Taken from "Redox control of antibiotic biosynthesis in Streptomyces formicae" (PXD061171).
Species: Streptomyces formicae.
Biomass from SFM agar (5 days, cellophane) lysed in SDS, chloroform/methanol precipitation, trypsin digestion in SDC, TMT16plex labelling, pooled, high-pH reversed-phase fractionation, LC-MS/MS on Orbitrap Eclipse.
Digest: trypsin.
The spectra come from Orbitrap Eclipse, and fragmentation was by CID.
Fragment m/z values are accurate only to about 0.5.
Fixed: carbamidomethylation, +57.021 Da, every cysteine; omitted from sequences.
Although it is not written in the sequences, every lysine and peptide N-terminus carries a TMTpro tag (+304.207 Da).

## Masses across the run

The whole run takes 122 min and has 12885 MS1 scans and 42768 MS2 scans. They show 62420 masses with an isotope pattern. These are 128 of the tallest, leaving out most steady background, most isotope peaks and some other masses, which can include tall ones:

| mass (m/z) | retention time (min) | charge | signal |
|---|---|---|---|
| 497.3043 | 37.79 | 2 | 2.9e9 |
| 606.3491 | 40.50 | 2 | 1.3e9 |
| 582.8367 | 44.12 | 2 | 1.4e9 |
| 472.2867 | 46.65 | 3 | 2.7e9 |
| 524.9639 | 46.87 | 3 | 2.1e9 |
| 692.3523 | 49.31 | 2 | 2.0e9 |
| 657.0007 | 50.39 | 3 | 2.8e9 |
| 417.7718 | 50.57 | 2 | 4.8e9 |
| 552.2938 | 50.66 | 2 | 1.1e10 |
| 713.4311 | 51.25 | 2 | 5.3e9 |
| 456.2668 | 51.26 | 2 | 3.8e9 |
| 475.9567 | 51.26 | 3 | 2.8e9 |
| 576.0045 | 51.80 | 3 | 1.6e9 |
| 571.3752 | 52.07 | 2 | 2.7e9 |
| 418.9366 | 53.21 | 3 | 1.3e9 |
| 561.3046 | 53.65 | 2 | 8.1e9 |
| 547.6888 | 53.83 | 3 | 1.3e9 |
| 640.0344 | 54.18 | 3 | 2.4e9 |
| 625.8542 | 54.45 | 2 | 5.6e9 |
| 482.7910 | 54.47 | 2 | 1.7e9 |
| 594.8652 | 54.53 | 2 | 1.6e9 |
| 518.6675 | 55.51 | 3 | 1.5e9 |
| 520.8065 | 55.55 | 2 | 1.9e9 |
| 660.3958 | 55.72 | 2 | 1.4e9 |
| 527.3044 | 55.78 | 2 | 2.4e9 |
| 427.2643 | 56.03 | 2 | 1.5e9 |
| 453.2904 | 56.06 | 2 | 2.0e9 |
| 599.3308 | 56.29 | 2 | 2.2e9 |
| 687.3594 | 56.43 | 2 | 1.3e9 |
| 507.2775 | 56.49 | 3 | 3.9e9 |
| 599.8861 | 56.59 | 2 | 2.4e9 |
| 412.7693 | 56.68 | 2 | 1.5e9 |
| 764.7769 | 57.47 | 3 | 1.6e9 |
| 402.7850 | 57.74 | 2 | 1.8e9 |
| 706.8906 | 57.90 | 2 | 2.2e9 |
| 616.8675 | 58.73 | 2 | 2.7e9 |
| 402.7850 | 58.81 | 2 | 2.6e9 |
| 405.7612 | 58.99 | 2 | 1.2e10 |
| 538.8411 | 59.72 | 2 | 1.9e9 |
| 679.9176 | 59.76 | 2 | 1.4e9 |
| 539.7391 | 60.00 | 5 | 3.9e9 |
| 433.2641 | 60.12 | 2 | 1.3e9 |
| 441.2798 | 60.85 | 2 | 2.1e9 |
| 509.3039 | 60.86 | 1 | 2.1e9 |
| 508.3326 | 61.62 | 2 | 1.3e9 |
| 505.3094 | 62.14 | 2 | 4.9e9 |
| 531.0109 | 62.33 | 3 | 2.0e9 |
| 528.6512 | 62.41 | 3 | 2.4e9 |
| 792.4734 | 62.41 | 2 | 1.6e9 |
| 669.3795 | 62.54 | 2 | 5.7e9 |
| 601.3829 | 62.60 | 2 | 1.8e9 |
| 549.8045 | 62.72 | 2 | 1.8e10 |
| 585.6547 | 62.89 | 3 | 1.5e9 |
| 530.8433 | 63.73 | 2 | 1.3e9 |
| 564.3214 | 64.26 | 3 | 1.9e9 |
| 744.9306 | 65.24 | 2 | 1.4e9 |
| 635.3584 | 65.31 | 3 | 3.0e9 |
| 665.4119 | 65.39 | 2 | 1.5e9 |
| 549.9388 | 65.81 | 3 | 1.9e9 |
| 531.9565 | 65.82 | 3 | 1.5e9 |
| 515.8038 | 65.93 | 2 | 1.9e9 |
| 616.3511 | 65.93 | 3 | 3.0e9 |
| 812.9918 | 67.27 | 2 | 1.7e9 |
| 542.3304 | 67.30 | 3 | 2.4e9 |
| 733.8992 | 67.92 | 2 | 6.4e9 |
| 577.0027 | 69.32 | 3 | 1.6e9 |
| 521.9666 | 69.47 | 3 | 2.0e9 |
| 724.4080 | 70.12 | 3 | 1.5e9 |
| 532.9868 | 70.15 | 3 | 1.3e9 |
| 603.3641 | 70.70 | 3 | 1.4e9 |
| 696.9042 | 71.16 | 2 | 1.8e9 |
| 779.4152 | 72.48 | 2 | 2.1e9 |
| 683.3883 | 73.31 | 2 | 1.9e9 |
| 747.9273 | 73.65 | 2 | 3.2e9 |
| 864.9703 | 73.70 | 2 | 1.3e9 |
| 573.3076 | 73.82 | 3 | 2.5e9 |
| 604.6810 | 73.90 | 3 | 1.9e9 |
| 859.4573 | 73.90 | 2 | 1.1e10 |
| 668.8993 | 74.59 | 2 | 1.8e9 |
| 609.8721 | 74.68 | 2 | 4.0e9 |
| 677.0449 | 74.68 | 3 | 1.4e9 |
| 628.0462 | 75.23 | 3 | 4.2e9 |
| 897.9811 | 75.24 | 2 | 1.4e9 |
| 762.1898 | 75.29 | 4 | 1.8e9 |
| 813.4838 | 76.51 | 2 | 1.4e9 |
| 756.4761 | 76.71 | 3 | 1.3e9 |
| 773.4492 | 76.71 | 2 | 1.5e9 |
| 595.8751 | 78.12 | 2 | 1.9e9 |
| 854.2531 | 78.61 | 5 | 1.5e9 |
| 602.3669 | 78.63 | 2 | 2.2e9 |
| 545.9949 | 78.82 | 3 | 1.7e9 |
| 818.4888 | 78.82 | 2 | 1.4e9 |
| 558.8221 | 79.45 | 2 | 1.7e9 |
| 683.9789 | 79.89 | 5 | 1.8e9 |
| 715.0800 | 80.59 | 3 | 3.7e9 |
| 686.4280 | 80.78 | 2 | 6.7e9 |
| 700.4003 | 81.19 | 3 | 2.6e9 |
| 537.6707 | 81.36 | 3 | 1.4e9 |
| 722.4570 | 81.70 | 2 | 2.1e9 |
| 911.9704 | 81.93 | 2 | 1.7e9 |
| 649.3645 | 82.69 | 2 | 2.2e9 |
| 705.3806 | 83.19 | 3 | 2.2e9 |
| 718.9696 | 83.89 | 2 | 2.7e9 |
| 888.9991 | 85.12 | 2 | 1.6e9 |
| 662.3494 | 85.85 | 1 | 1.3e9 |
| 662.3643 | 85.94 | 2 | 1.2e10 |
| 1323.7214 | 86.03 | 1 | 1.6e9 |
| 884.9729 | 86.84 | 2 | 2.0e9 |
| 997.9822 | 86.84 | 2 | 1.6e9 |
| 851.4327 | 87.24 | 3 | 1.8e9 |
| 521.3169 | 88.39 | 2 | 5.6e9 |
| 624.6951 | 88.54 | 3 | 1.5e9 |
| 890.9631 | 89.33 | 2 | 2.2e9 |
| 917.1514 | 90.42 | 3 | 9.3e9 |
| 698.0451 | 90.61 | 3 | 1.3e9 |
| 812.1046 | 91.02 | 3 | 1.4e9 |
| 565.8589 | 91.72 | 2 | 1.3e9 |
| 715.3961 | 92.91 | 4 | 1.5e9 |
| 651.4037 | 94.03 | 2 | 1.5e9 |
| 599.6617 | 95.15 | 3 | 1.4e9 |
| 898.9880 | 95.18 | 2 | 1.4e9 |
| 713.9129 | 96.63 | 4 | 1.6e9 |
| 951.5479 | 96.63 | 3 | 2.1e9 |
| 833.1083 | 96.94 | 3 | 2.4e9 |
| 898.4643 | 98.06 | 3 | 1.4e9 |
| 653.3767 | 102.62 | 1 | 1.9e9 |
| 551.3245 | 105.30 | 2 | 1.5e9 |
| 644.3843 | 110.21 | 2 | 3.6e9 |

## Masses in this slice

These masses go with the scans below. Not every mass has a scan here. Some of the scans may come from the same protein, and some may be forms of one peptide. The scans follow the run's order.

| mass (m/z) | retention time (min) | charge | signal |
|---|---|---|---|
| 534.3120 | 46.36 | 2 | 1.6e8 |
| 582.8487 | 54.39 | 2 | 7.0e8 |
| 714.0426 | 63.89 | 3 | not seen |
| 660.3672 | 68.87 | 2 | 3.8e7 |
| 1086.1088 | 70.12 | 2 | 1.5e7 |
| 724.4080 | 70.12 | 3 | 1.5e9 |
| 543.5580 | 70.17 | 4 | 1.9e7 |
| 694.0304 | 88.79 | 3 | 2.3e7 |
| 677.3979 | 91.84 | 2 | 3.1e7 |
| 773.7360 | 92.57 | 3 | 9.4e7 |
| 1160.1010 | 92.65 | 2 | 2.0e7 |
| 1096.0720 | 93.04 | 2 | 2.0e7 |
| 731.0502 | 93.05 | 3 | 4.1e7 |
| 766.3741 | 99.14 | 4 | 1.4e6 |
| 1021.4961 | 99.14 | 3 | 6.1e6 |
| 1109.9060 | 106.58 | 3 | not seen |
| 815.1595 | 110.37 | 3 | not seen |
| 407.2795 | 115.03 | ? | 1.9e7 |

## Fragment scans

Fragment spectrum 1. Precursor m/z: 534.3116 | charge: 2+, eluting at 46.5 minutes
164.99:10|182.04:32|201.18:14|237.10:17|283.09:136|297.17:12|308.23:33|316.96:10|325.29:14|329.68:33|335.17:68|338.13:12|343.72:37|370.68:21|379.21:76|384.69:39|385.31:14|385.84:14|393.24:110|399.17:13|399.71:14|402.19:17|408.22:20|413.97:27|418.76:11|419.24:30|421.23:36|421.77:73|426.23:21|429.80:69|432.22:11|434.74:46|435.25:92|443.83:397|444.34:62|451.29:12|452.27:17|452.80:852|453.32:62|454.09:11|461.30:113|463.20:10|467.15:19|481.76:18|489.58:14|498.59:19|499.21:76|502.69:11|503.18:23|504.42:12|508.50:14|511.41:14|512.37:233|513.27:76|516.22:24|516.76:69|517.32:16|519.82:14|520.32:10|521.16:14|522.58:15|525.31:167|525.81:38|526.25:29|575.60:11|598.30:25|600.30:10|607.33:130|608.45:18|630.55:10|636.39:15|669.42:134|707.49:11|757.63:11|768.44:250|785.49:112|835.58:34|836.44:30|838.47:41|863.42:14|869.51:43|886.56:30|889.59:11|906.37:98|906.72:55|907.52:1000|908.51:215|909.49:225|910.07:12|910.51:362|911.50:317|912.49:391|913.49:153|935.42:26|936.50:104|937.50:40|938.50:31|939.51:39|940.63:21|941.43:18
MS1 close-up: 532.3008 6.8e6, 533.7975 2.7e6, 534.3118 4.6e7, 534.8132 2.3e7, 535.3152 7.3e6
Match: RPGAVTY [high]
Protein: Dimethylglycine oxidase (KY5_1140, A0A291Q3R3)
Peak annotations: 182.04 y(1) | 283.09 y(2) | 393.24 b(5)^2 | 435.25 y(4)-18 | 443.83 b(6)^2 | 453.32 y(4) | 461.30 b(1) | 525.31 p-18^2 | 598.30 b(3)-17 | 607.33 y(6) | 608.45 y(6) isotope | 669.42 b(4)-17 | 768.44 b(5)-17 | 785.49 b(5) | 869.51 b(6)-17 | 886.56 b(6)

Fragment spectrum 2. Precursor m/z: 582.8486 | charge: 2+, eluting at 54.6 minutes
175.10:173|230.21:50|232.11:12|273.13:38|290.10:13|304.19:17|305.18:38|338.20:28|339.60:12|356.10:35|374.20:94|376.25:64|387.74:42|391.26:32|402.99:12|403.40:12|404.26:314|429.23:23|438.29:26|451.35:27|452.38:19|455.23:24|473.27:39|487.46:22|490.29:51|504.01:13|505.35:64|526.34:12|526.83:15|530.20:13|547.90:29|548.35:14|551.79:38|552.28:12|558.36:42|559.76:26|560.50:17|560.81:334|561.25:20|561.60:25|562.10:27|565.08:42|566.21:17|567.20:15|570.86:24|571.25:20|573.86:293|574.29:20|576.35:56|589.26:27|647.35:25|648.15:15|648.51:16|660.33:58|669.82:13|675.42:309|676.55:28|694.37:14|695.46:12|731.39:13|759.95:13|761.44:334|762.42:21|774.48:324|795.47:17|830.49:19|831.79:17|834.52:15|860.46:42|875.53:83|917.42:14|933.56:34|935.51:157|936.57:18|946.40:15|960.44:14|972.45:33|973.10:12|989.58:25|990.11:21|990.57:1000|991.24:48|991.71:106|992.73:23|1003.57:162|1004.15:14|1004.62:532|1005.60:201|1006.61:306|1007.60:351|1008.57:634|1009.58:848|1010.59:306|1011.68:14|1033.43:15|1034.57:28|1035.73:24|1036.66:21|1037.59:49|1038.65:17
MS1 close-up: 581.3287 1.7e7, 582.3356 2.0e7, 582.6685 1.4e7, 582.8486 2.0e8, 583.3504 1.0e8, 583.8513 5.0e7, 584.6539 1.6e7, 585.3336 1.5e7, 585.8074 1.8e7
Match: VTAVVTDR [very high]
Protein: Dimethylglycine oxidase (KY5_1140, A0A291Q3R3)
Peak annotations: 175.10 y(1) | 273.13 y(2)-17 | 374.20 y(3)-17 | 376.25 a(1) | 391.26 y(3) | 404.26 b(1) | 473.27 y(4)-17 | 490.29 y(4) | 505.35 b(2) | 558.36 b(3)-18 | 571.25 y(5)-18 | 573.86 p-18^2 | 576.35 b(3) | 589.26 y(5) | 660.33 y(6) | 675.42 b(4) | 676.55 b(4) isotope | 761.44 y(7) | 762.42 y(7) isotope | 774.48 b(5) | 875.53 b(6) | 990.57 b(7)

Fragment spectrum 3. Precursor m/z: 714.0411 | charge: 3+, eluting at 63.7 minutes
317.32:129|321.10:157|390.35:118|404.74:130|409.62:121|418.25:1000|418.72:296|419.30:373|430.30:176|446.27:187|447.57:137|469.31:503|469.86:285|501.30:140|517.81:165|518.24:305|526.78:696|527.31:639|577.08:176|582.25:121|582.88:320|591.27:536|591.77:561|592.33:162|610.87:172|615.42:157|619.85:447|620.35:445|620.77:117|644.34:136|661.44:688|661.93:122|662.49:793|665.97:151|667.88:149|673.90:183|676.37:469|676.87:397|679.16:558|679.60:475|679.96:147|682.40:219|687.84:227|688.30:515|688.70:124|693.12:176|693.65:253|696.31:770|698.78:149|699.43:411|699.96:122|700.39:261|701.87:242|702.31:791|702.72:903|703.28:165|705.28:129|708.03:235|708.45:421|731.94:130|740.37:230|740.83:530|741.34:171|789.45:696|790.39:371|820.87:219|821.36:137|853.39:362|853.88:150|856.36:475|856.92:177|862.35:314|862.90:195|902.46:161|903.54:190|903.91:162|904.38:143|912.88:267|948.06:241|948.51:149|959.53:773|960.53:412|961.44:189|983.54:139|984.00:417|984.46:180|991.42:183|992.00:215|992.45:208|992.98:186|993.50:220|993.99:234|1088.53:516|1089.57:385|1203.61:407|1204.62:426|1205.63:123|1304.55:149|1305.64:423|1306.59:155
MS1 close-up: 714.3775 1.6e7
Match: LPPSHTDEGLQCALAAR [very high]
Protein: Putative two-component system response regulator (KY5_2211, A0A291Q682)
Peak annotations: 317.32 y(3) | 390.35 a(1) | 418.25 b(1) | 418.72 b(5)^2 | 430.30 y(4) | 469.31 b(6)^2 | 501.30 y(5) | 526.78 b(7)^2 | 591.77 b(8)^2 | 610.87 b(9)-18^2 | 619.85 b(9)^2 | 661.44 y(6) | 676.37 b(10)^2 | 699.43 b(4) | 708.45 p-18^3 | 740.83 b(11)^2 | 789.45 y(7) | 790.39 y(7) isotope | 820.87 b(12)^2 | 856.36 b(13)^2 | 862.35 y(16)^2 | 902.46 y(8) | 948.06 b(15)^2 | 959.53 y(9) | 960.53 y(9) isotope | 984.00 b(16)^2 | 1088.53 y(10) | 1089.57 y(10) isotope | 1203.61 y(11) | 1304.55 y(12)

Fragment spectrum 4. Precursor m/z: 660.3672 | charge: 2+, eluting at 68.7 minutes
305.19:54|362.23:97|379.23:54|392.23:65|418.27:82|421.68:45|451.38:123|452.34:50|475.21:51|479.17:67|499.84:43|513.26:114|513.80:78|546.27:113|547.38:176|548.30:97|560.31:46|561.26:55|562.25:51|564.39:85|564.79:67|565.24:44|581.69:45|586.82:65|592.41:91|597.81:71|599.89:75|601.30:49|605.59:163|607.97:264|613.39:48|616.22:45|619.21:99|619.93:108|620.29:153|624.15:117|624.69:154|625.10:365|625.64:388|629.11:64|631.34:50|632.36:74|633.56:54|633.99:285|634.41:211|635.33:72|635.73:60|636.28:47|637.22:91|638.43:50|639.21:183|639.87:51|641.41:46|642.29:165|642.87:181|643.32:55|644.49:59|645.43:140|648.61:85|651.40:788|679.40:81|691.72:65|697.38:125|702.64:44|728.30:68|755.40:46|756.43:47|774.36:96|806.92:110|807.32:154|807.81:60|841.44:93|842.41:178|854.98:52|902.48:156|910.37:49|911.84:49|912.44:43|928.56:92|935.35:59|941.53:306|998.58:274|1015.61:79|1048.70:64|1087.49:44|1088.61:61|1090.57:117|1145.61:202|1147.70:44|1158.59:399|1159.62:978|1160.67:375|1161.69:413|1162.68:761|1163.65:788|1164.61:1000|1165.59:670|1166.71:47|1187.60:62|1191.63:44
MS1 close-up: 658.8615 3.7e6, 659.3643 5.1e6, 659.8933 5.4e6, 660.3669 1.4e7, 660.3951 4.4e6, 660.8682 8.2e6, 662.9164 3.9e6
Match: SSLSYVGFR [high]
Protein: Acetolactate synthase large subunit (KY5_2907c, A0A291Q8W4)
Peak annotations: 305.19 y(2)-17 | 362.23 y(3)-17 | 379.23 y(3) | 392.23 b(1) | 451.38 a(2) | 479.17 b(2) | 564.39 a(3) | 592.41 b(3) | 641.41 y(5) | 651.40 p-18^2 | 679.40 b(4) | 728.30 y(6) | 841.44 y(7) | 842.41 b(5) | 928.56 y(8) | 941.53 b(6) | 998.58 b(7) | 1145.61 b(8)

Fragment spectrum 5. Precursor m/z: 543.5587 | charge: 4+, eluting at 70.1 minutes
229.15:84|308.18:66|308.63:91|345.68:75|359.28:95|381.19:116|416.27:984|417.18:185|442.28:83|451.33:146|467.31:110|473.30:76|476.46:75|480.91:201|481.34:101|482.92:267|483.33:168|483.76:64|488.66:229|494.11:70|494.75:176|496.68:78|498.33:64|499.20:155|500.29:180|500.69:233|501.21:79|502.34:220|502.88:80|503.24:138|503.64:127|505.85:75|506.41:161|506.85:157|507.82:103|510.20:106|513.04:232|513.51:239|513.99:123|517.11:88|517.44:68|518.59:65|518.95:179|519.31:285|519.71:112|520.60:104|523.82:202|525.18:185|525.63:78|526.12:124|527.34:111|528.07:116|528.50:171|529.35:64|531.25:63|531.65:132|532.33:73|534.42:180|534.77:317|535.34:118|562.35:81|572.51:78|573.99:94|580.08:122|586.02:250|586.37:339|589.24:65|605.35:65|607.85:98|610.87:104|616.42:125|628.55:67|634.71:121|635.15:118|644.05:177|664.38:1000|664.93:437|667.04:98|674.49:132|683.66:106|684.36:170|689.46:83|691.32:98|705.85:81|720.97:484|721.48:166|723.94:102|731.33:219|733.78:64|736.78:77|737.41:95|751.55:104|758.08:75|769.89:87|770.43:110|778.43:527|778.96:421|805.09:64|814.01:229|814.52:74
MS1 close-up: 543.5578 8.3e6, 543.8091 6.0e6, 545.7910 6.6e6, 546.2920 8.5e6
Match: VGTAGAERPALLDAEGALR [very high]
Protein: 2-hydroxyhepta-2,4-diene-1,7-dioate isomerase (KY5_3012c, A0A291Q8A1)
Peak annotations: 359.28 y(3) | 416.27 y(4) | 417.18 y(4) isotope | 562.35 b(3) | 572.51 b(9)^2 | 607.85 b(10)^2 | 616.42 y(6) | 664.38 b(11)^2 | 705.85 y(13)^2 | 720.97 b(12)^2 | 731.33 y(7) | 778.43 b(13)^2 | 814.01 b(14)^2

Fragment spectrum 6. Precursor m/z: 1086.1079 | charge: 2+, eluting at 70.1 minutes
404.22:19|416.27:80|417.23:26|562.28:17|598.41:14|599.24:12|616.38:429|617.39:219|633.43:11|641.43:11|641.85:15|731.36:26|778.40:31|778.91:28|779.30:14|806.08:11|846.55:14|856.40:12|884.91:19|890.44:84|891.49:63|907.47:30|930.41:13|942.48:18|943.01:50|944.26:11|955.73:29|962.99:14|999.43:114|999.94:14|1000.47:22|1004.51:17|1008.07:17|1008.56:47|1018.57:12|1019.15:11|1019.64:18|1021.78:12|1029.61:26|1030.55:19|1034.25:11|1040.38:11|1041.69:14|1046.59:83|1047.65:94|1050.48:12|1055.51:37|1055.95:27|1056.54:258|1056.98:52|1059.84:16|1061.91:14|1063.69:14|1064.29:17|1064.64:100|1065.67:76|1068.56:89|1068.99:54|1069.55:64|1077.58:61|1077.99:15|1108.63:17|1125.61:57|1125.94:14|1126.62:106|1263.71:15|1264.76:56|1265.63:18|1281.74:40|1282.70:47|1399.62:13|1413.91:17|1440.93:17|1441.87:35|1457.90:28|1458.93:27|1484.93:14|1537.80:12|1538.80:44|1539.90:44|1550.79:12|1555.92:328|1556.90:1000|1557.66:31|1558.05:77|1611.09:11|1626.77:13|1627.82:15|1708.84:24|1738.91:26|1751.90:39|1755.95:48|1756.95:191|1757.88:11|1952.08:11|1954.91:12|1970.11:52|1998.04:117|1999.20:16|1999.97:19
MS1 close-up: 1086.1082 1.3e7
Same neutral mass as scan 5, in a different charge state and at about the same time. Recurring here: that scan's b(13)^2, y(4), y(6) and y(7).
Match: VGTAGAERPALLDAEGALR [very high]
Protein: 2-hydroxyhepta-2,4-diene-1,7-dioate isomerase (KY5_3012c, A0A291Q8A1)
Peak annotations: 416.27 y(4) | 417.23 y(4) isotope | 616.38 y(6) | 617.39 y(6) isotope | 731.36 y(7) | 778.40 b(13)^2 | 890.44 b(7) | 999.43 b(18)^2 | 1029.61 b(8)-17 | 1030.55 b(8)-17 isotope | 1046.59 b(8) | 1126.62 b(9)-17 | 1264.76 y(12)-17 | 1265.63 y(12)-17 isotope | 1281.74 y(12) | 1555.92 b(13) | 1738.91 b(15)-17 | 1755.95 b(15)

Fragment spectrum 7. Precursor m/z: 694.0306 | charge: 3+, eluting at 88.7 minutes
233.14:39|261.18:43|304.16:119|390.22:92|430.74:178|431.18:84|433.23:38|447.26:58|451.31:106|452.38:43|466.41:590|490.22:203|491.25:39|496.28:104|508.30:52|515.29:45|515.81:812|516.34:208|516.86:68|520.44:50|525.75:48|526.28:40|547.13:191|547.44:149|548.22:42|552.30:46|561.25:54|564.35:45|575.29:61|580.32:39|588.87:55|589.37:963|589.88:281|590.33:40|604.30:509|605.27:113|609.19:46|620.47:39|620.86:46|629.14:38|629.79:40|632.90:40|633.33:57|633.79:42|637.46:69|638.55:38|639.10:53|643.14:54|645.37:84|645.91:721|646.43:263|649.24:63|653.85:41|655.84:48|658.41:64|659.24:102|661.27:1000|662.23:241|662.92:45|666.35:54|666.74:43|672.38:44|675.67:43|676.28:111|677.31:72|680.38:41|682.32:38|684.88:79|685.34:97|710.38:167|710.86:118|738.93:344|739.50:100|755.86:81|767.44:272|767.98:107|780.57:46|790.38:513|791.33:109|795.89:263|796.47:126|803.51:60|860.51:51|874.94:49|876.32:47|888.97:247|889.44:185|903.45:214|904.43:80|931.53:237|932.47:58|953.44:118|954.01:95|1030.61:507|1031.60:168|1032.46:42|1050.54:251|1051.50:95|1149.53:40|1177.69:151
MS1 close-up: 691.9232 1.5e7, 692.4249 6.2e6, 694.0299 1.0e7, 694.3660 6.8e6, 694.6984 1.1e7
Match: QQELGAVFLEGGGWER [very high]
Protein: Dimethylglycine oxidase (KY5_1140, A0A291Q3R3)
Peak annotations: 304.16 y(2) | 433.23 b(1) | 466.41 b(6)^2 | 490.22 y(3) | 491.25 y(3) isotope | 515.81 b(7)^2 | 525.75 y(9)^2 | 547.13 y(4) | 561.25 b(2) | 575.29 y(10)^2 | 589.37 b(8)^2 | 604.30 y(5) | 605.27 y(5) isotope | 645.91 b(9)^2 | 661.27 y(6) | 662.23 y(6) isotope | 672.38 b(3)-18 | 710.38 b(10)^2 | 738.93 b(11)^2 | 767.44 b(12)^2 | 790.38 y(7) | 791.33 y(7) isotope | 795.89 b(13)^2 | 803.51 b(4) | 860.51 b(5) | 888.97 b(14)^2 | 903.45 y(8) | 904.43 y(8) isotope | 931.53 b(6) | 932.47 b(6) isotope | 953.44 b(15)^2 | 1030.61 b(7) | 1031.60 b(7) isotope | 1050.54 y(9) | 1051.50 y(9) isotope | 1149.53 y(10) | 1177.69 b(8)

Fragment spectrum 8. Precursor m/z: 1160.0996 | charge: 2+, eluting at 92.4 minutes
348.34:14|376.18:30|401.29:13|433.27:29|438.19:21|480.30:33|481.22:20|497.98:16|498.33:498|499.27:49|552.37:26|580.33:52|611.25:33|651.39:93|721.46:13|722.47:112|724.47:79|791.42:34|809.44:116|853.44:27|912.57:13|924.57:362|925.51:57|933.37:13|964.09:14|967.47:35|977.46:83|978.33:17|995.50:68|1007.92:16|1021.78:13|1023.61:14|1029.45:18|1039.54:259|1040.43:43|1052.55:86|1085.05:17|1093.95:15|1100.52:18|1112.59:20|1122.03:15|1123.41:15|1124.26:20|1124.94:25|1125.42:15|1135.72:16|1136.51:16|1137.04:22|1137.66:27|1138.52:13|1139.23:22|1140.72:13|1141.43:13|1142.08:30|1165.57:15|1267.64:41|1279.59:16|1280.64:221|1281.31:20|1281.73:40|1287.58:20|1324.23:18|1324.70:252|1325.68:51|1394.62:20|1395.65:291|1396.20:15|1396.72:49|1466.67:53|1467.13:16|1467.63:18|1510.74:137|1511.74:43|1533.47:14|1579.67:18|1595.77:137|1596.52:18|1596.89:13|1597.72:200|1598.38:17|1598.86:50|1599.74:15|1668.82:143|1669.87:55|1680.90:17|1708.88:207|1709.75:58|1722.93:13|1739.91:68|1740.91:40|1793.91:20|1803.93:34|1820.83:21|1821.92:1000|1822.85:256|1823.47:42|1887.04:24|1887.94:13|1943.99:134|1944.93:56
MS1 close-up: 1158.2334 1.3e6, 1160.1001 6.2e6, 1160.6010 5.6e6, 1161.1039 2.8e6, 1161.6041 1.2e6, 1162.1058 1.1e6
Match: AGFAASWGIDDAELIPPER [very high]
Protein: Dimethylglycine oxidase (KY5_1140, A0A291Q3R3)
Peak annotations: 376.18 b(1) | 433.27 b(2) | 480.30 y(4)-18 | 498.33 y(4) | 499.27 y(4) isotope | 552.37 a(3) | 580.33 b(3) | 611.25 y(5) | 651.39 b(4) | 722.47 b(5) | 724.47 y(6) | 791.42 b(6)-18 | 809.44 b(6) | 853.44 y(7) | 924.57 y(8) | 925.51 y(8) isotope | 967.47 a(7) | 977.46 b(7)-18 | 978.33 b(7)-18 isotope | 995.50 b(7) | 1039.54 y(9) | 1040.43 y(9) isotope | 1052.55 b(8) | 1267.64 y(11) | 1280.64 b(10) | 1324.70 y(12) | 1325.68 y(12) isotope | 1395.65 b(11) | 1466.67 b(12) | 1510.74 y(13) | 1511.74 y(13) isotope | 1595.77 b(13) | 1597.72 y(14) | 1668.82 y(15) | 1669.87 y(15) isotope | 1708.88 b(14) | 1709.75 b(14) isotope | 1739.91 y(16) | 1740.91 y(16) isotope | 1803.93 b(15)-18 | 1821.92 b(15) | 1822.85 b(15) isotope | 1887.04 y(17) | 1887.94 y(17) isotope | 1943.99 y(18) | 1944.93 y(18) isotope

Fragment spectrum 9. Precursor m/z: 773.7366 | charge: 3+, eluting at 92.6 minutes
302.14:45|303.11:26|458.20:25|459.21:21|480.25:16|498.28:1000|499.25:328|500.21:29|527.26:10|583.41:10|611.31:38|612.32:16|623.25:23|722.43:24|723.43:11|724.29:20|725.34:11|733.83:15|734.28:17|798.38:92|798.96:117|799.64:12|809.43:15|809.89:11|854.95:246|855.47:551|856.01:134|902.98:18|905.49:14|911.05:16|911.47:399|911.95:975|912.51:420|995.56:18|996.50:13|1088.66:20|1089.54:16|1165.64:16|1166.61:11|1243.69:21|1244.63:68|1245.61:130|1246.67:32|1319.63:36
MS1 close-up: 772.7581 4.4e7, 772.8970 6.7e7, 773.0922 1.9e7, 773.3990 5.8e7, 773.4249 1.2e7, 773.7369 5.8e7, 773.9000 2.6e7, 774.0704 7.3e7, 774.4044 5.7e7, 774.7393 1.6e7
The same neutral mass as scan 8, at another charge and at about the same time. Shared peaks include scan 8's b(5), y(4), y(5) and y(6).
Match: AGFAASWGIDDAELIPPER [high]
Protein: Dimethylglycine oxidase (KY5_1140, A0A291Q3R3)
Peak annotations: 498.28 y(4) | 499.25 y(4) isotope | 611.31 y(5) | 612.32 y(5) isotope | 722.43 b(5) | 723.43 b(5) isotope | 724.29 y(6) | 725.34 y(6) isotope | 798.38 b(13)^2 | 854.95 b(14)^2 | 911.95 b(15)^2 | 1165.64 b(9) | 1166.61 b(9) isotope

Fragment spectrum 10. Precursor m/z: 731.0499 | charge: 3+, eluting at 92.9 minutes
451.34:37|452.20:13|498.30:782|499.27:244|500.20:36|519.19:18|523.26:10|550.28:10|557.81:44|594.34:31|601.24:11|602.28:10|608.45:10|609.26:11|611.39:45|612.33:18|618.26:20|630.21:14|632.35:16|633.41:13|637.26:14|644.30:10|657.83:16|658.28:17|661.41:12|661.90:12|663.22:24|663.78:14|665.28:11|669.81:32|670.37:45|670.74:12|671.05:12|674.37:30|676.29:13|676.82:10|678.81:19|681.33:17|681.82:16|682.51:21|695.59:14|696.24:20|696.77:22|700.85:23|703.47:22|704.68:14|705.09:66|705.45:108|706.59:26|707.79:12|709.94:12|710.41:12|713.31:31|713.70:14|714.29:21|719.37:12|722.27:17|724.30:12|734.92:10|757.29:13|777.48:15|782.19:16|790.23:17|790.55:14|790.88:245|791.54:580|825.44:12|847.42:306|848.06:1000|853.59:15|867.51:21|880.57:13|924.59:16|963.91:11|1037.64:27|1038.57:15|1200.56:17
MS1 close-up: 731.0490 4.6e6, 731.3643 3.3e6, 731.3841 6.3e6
Compared with scan 8, the neutral mass is about 128.06 Da lighter. Shared peaks include scan 8's y(4) and y(5). Moved by the same mass: that scan's b(7) to 867.51 (b(5) here).
Match: FAASWGIDDAELIPPER [very high]
Protein: Dimethylglycine oxidase (KY5_1140, A0A291Q3R3)
Peak annotations: 498.30 y(4) | 499.27 y(4) isotope | 611.39 y(5) | 612.33 y(5) isotope | 669.81 b(10)^2 | 847.42 b(13)^2 | 867.51 b(5) | 1037.64 b(7) | 1038.57 b(7) isotope

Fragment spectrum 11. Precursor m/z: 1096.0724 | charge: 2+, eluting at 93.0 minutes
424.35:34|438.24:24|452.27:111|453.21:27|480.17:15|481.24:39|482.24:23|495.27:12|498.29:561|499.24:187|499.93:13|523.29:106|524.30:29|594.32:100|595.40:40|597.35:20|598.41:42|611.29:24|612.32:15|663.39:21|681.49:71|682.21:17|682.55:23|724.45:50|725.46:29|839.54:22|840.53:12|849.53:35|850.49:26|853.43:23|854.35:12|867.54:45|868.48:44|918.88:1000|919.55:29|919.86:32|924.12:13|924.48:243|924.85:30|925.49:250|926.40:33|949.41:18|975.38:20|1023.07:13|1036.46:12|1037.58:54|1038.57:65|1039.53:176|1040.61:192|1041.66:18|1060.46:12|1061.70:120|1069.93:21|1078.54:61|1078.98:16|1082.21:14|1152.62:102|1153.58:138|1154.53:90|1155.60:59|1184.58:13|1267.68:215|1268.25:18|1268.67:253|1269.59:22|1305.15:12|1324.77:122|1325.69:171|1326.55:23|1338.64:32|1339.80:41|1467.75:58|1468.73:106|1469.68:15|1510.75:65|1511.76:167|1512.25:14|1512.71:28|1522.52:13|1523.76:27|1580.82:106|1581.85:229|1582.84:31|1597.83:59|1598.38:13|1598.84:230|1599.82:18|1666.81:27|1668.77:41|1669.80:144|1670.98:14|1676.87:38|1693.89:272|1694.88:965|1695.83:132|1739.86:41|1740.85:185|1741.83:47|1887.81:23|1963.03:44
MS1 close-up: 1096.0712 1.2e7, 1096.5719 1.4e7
Same neutral mass as scan 10, in a different charge state and at about the same time. The peaks in common include that scan's b(5), b(7), y(4) and y(5).
Match: FAASWGIDDAELIPPER [very high]
Protein: Dimethylglycine oxidase (KY5_1140, A0A291Q3R3)
Peak annotations: 424.35 a(1) | 452.27 b(1) | 453.21 b(1) isotope | 481.24 y(4)-17 | 498.29 y(4) | 499.24 y(4) isotope | 523.29 b(2) | 524.30 b(2) isotope | 594.32 b(3) or y(5)-17 | 611.29 y(5) | 663.39 b(4)-18 | 681.49 b(4) | 724.45 y(6) | 725.46 y(6) isotope | 839.54 a(5) | 849.53 b(5)-18 | 853.43 y(7) | 854.35 y(7) isotope | 867.54 b(5) | 924.48 b(6) or y(8) | 1037.58 b(7) | 1039.53 y(9) | 1152.62 b(8) | 1154.53 y(10) | 1155.60 y(10) isotope | 1267.68 y(11) or b(9) | 1324.77 y(12) | 1338.64 b(10) | 1467.75 b(11) | 1510.75 y(13) | 1580.82 b(12) | 1597.83 y(14) | 1668.77 y(15) | 1676.87 b(13)-17 | 1693.89 b(13) | 1739.86 y(16)

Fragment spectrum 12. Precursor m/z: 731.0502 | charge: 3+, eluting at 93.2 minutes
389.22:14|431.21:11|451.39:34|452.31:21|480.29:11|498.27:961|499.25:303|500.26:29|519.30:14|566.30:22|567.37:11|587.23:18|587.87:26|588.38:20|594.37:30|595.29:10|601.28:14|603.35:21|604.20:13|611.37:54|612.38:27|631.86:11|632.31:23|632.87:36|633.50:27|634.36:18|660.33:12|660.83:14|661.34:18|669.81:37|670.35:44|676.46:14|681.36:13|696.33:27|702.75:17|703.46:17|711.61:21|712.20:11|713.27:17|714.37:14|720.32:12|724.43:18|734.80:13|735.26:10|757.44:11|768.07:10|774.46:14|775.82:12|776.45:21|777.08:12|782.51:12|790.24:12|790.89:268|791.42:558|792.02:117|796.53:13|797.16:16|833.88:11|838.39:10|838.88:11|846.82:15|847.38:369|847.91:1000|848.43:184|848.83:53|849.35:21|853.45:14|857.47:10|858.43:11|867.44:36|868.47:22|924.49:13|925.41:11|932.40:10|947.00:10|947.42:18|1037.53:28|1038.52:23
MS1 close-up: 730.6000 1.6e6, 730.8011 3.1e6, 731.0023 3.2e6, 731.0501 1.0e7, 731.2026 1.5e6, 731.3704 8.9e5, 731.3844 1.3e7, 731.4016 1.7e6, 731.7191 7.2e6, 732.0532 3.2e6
Same precursor as scan 10 and at about the same time. Shared peaks include that scan's b(5), b(7), b(10)^2, b(13)^2, y(4) and y(5).
Match: FAASWGIDDAELIPPER [very high]
Protein: Dimethylglycine oxidase (KY5_1140, A0A291Q3R3)
Peak annotations: 452.31 b(1) | 498.27 y(4) | 499.25 y(4) isotope | 566.30 a(3) | 611.37 y(5) | 612.38 y(5) isotope | 669.81 b(10)^2 | 847.91 b(13)^2 | 867.44 b(5) | 868.47 b(5) isotope | 1037.53 b(7) | 1038.52 b(7) isotope

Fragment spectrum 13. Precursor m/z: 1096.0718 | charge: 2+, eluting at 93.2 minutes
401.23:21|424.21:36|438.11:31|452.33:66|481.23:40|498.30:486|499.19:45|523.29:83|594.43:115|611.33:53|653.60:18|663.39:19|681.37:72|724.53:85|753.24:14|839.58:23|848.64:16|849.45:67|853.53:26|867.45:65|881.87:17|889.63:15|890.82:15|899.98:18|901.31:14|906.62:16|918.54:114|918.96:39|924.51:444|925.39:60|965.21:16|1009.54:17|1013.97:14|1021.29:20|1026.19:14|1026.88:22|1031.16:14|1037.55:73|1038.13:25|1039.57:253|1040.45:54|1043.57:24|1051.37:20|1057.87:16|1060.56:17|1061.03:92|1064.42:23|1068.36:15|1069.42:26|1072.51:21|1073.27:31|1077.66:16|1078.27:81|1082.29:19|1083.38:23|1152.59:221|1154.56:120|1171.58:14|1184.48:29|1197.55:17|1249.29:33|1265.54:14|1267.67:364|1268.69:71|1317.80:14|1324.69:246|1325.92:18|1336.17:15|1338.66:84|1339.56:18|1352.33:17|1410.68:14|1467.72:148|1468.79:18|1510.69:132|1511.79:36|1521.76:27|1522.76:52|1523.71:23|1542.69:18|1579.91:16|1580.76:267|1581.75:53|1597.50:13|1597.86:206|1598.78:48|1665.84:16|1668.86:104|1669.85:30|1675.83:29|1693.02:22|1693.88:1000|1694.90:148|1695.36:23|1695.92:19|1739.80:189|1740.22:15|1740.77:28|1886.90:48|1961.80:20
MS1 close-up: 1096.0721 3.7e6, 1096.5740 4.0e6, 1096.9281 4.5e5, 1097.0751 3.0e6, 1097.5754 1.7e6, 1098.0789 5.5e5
The same neutral mass as scan 12, at another charge and at about the same time. The peaks in common include scan 12's b(1), b(5), b(7), y(4) and y(5).
Match: FAASWGIDDAELIPPER [very high]
Protein: Dimethylglycine oxidase (KY5_1140, A0A291Q3R3)
Peak annotations: 401.23 y(3) | 424.21 a(1) | 452.33 b(1) | 481.23 y(4)-17 | 498.30 y(4) | 499.19 y(4) isotope | 523.29 b(2) | 594.43 b(3) | 611.33 y(5) | 681.37 b(4) | 724.53 y(6) | 839.58 a(5) | 849.45 b(5)-18 | 853.53 y(7) | 867.45 b(5) | 924.51 y(8) or b(6) | 1037.55 b(7) | 1039.57 y(9) | 1040.45 y(9) isotope | 1152.59 b(8) | 1154.56 y(10) | 1267.67 y(11) | 1268.69 y(11) isotope | 1324.69 y(12) | 1338.66 b(10) | 1339.56 b(10) isotope | 1467.72 b(11) | 1468.79 b(11) isotope | 1510.69 y(13) | 1511.79 y(13) isotope | 1580.76 b(12) | 1581.75 b(12) isotope | 1597.86 y(14) | 1598.78 y(14) isotope | 1668.86 y(15) | 1669.85 y(15) isotope | 1675.83 b(13)-18 | 1693.88 b(13) | 1694.90 b(13) isotope | 1739.80 y(16)

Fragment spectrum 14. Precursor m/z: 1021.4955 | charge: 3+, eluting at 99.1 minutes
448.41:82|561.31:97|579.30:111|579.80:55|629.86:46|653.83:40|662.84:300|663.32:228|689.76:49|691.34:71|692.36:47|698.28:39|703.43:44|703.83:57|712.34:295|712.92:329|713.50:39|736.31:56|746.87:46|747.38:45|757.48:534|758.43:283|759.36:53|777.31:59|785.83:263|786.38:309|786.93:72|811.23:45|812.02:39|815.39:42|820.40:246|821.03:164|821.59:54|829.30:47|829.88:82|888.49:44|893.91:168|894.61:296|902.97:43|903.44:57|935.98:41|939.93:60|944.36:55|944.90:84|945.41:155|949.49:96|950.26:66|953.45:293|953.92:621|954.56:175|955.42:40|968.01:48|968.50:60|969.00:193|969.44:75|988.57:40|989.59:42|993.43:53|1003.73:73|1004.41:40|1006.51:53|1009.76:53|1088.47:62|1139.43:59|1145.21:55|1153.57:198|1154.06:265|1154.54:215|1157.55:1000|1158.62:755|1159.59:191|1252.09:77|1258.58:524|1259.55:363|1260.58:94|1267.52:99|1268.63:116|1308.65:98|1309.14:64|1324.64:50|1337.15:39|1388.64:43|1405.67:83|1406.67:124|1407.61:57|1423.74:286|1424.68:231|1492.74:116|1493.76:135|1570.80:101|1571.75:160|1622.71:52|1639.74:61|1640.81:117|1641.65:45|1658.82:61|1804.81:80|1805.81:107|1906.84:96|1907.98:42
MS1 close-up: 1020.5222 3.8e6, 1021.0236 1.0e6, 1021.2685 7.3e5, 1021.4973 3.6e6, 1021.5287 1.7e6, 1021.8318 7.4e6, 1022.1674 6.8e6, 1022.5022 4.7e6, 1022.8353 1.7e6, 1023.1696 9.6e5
Match: GTEVEEGFNGVFSFTPDGMPVLGESR [very high]
Protein: Dimethylglycine oxidase (KY5_1140, A0A291Q3R3)
Peak annotations: 448.41 y(4) | 561.31 y(5) | 579.30 y(11)^2 | 629.86 y(12)^2 | 662.84 b(10)^2 | 691.34 b(4) | 703.43 y(13)^2 | 712.34 b(11)^2 | 746.87 y(14)^2 | 757.48 y(7) | 758.43 y(7) isotope | 786.38 b(12)^2 | 820.40 b(5) or y(15)^2 | 829.88 b(13)^2 | 888.49 y(8) | 893.91 b(14)-18^2 | 902.97 b(14)^2 | 945.41 y(9) | 949.49 b(6) | 953.92 b(15)^2 | 988.57 b(7)-18 | 1006.51 b(7) | 1153.57 b(8) | 1157.55 y(11) | 1158.62 y(11) isotope | 1258.58 y(12) | 1259.55 y(12) isotope | 1267.52 b(9) | 1324.64 b(10) | 1388.64 y(13)-17 | 1405.67 y(13) | 1406.67 b(11)-17 | 1407.61 b(11)-17 isotope | 1423.74 b(11) | 1424.68 b(11) isotope | 1492.74 y(14) | 1570.80 b(12) | 1622.71 y(15)-17 | 1640.81 b(13)-17 | 1641.65 b(13)-17 isotope | 1804.81 b(14) | 1805.81 b(14) isotope

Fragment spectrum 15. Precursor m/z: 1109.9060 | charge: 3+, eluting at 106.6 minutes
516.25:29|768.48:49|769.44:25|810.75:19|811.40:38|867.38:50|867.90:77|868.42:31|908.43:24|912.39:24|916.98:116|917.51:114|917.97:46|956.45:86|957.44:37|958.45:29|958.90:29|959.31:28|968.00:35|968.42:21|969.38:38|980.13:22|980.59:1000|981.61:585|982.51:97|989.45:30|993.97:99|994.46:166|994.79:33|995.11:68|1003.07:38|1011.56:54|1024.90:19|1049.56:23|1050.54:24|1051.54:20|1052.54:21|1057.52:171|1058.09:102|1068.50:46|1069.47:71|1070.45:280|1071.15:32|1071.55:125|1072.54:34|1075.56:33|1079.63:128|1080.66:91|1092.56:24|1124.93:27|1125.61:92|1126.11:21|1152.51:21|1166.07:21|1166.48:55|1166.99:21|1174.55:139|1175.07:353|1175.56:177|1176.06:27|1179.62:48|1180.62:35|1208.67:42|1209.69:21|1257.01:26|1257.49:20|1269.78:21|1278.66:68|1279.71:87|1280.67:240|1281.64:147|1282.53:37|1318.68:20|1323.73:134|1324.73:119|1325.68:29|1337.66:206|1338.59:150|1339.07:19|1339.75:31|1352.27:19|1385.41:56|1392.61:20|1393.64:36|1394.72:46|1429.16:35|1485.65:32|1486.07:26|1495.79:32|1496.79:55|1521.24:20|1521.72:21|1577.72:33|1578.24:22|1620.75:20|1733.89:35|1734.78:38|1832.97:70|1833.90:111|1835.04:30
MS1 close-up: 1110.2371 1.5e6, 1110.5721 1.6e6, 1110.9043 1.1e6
Match: NCETFNPLGPWLVTADEVPDPQALALR [very high]
Protein: 2-hydroxyhepta-2,4-diene-1,7-dioate isomerase (KY5_3012c, A0A291Q8A1)
Peak annotations: 768.48 y(7) | 769.44 y(7) isotope | 916.98 b(13)^2 | 956.45 b(5) | 957.44 b(5) isotope | 980.59 y(9) | 981.61 y(9) isotope | 993.97 b(15)-18^2 | 1003.07 b(15)^2 | 1052.54 b(6)-18 | 1070.45 b(6) | 1079.63 y(10) | 1080.66 y(10) isotope | 1175.07 b(18)^2 | 1208.67 y(11) | 1209.69 y(11) isotope | 1280.67 b(8) | 1281.64 b(8) isotope | 1323.73 y(12) | 1324.73 y(12) isotope | 1337.66 b(9) | 1338.59 b(9) isotope | 1394.72 y(13) | 1495.79 y(14) | 1620.75 b(11) | 1733.89 b(12) | 1734.78 b(12) isotope | 1832.97 b(13)

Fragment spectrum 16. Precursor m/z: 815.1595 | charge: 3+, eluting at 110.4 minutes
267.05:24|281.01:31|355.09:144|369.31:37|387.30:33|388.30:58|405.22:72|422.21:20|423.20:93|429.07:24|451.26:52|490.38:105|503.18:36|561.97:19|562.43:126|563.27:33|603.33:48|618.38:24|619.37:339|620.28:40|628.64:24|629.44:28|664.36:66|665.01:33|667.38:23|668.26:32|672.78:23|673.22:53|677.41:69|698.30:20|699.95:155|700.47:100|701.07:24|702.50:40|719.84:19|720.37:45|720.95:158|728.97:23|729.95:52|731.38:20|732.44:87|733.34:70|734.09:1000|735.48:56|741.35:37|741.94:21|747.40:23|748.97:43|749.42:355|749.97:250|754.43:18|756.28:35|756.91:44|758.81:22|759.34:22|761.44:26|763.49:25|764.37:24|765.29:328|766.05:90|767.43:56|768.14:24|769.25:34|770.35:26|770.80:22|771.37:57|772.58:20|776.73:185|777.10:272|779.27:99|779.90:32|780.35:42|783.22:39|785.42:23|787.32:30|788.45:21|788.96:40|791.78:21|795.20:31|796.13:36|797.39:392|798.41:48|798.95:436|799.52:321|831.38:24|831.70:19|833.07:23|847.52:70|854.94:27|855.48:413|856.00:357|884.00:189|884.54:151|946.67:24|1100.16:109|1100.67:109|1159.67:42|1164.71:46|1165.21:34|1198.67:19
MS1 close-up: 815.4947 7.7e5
Match: LTALLLDDPAAVVLGKEP [high]
Protein: Dimethylglycine oxidase (KY5_1140, A0A291Q3R3)
Peak annotations: 562.43 a(3) | 677.41 y(3) | 699.95 b(11)^2 | 749.42 b(12)^2 | 798.95 b(13)^2 | 847.52 y(5) | 855.48 b(14)^2 | 884.00 b(15)^2 | 946.67 y(6) | 1100.16 b(16)^2 | 1159.67 b(8)

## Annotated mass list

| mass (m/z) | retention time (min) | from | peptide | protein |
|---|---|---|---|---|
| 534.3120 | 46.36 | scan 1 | RPGAVTY | Dimethylglycine oxidase (A0A291Q3R3) |
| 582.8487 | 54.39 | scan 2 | VTAVVTDR | Dimethylglycine oxidase (A0A291Q3R3) |
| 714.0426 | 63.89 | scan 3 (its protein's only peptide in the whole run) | LPPSHTDEGLQCALAAR | Putative two-component system response regulator (A0A291Q682) (rests on one peptide) |
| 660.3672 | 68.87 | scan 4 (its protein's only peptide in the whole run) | SSLSYVGFR | Acetolactate synthase large subunit (A0A291Q8W4) (rests on one peptide) |
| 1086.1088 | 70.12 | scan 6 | VGTAGAERPALLDAEGALR | 2-hydroxyhepta-2,4-diene-1,7-dioate isomerase (A0A291Q8A1) |
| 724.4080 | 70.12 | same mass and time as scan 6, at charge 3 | VGTAGAERPALLDAEGALR | 2-hydroxyhepta-2,4-diene-1,7-dioate isomerase (A0A291Q8A1) |
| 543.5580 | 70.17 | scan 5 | VGTAGAERPALLDAEGALR | 2-hydroxyhepta-2,4-diene-1,7-dioate isomerase (A0A291Q8A1) |
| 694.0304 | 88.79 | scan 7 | QQELGAVFLEGGGWER | Dimethylglycine oxidase (A0A291Q3R3) |
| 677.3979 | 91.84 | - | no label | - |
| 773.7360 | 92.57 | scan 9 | AGFAASWGIDDAELIPPER | Dimethylglycine oxidase (A0A291Q3R3) |
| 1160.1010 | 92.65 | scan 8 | AGFAASWGIDDAELIPPER | Dimethylglycine oxidase (A0A291Q3R3) |
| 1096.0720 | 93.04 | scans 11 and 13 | FAASWGIDDAELIPPER | Dimethylglycine oxidase (A0A291Q3R3) |
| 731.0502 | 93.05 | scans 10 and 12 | FAASWGIDDAELIPPER | Dimethylglycine oxidase (A0A291Q3R3) |
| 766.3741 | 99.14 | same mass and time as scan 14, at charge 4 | GTEVEEGFNGVFSFTPDGMPVLGESR | Dimethylglycine oxidase (A0A291Q3R3) |
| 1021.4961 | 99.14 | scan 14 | GTEVEEGFNGVFSFTPDGMPVLGESR | Dimethylglycine oxidase (A0A291Q3R3) |
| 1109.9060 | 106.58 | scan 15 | NCETFNPLGPWLVTADEVPDPQALALR | 2-hydroxyhepta-2,4-diene-1,7-dioate isomerase (A0A291Q8A1) |
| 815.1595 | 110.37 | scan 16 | LTALLLDDPAAVVLGKEP | Dimethylglycine oxidase (A0A291Q3R3) |
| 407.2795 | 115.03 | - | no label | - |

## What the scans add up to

- Scans 1, 2, 7, 8, 9, 10, 11, 12, 13, 14 and 16: 7 peptides of Dimethylglycine oxidase (KY5_1140, A0A291Q3R3). These scans cover residues 109-127, 191-198, 327-352, 442-457, 532-538 and 734-751 of its 817 residues.
- Scans 5, 6 and 15: 2 peptides of 2-hydroxyhepta-2,4-diene-1,7-dioate isomerase (KY5_3012c, A0A291Q8A1). These scans cover residues 6-24 and 178-204 of its 285 residues.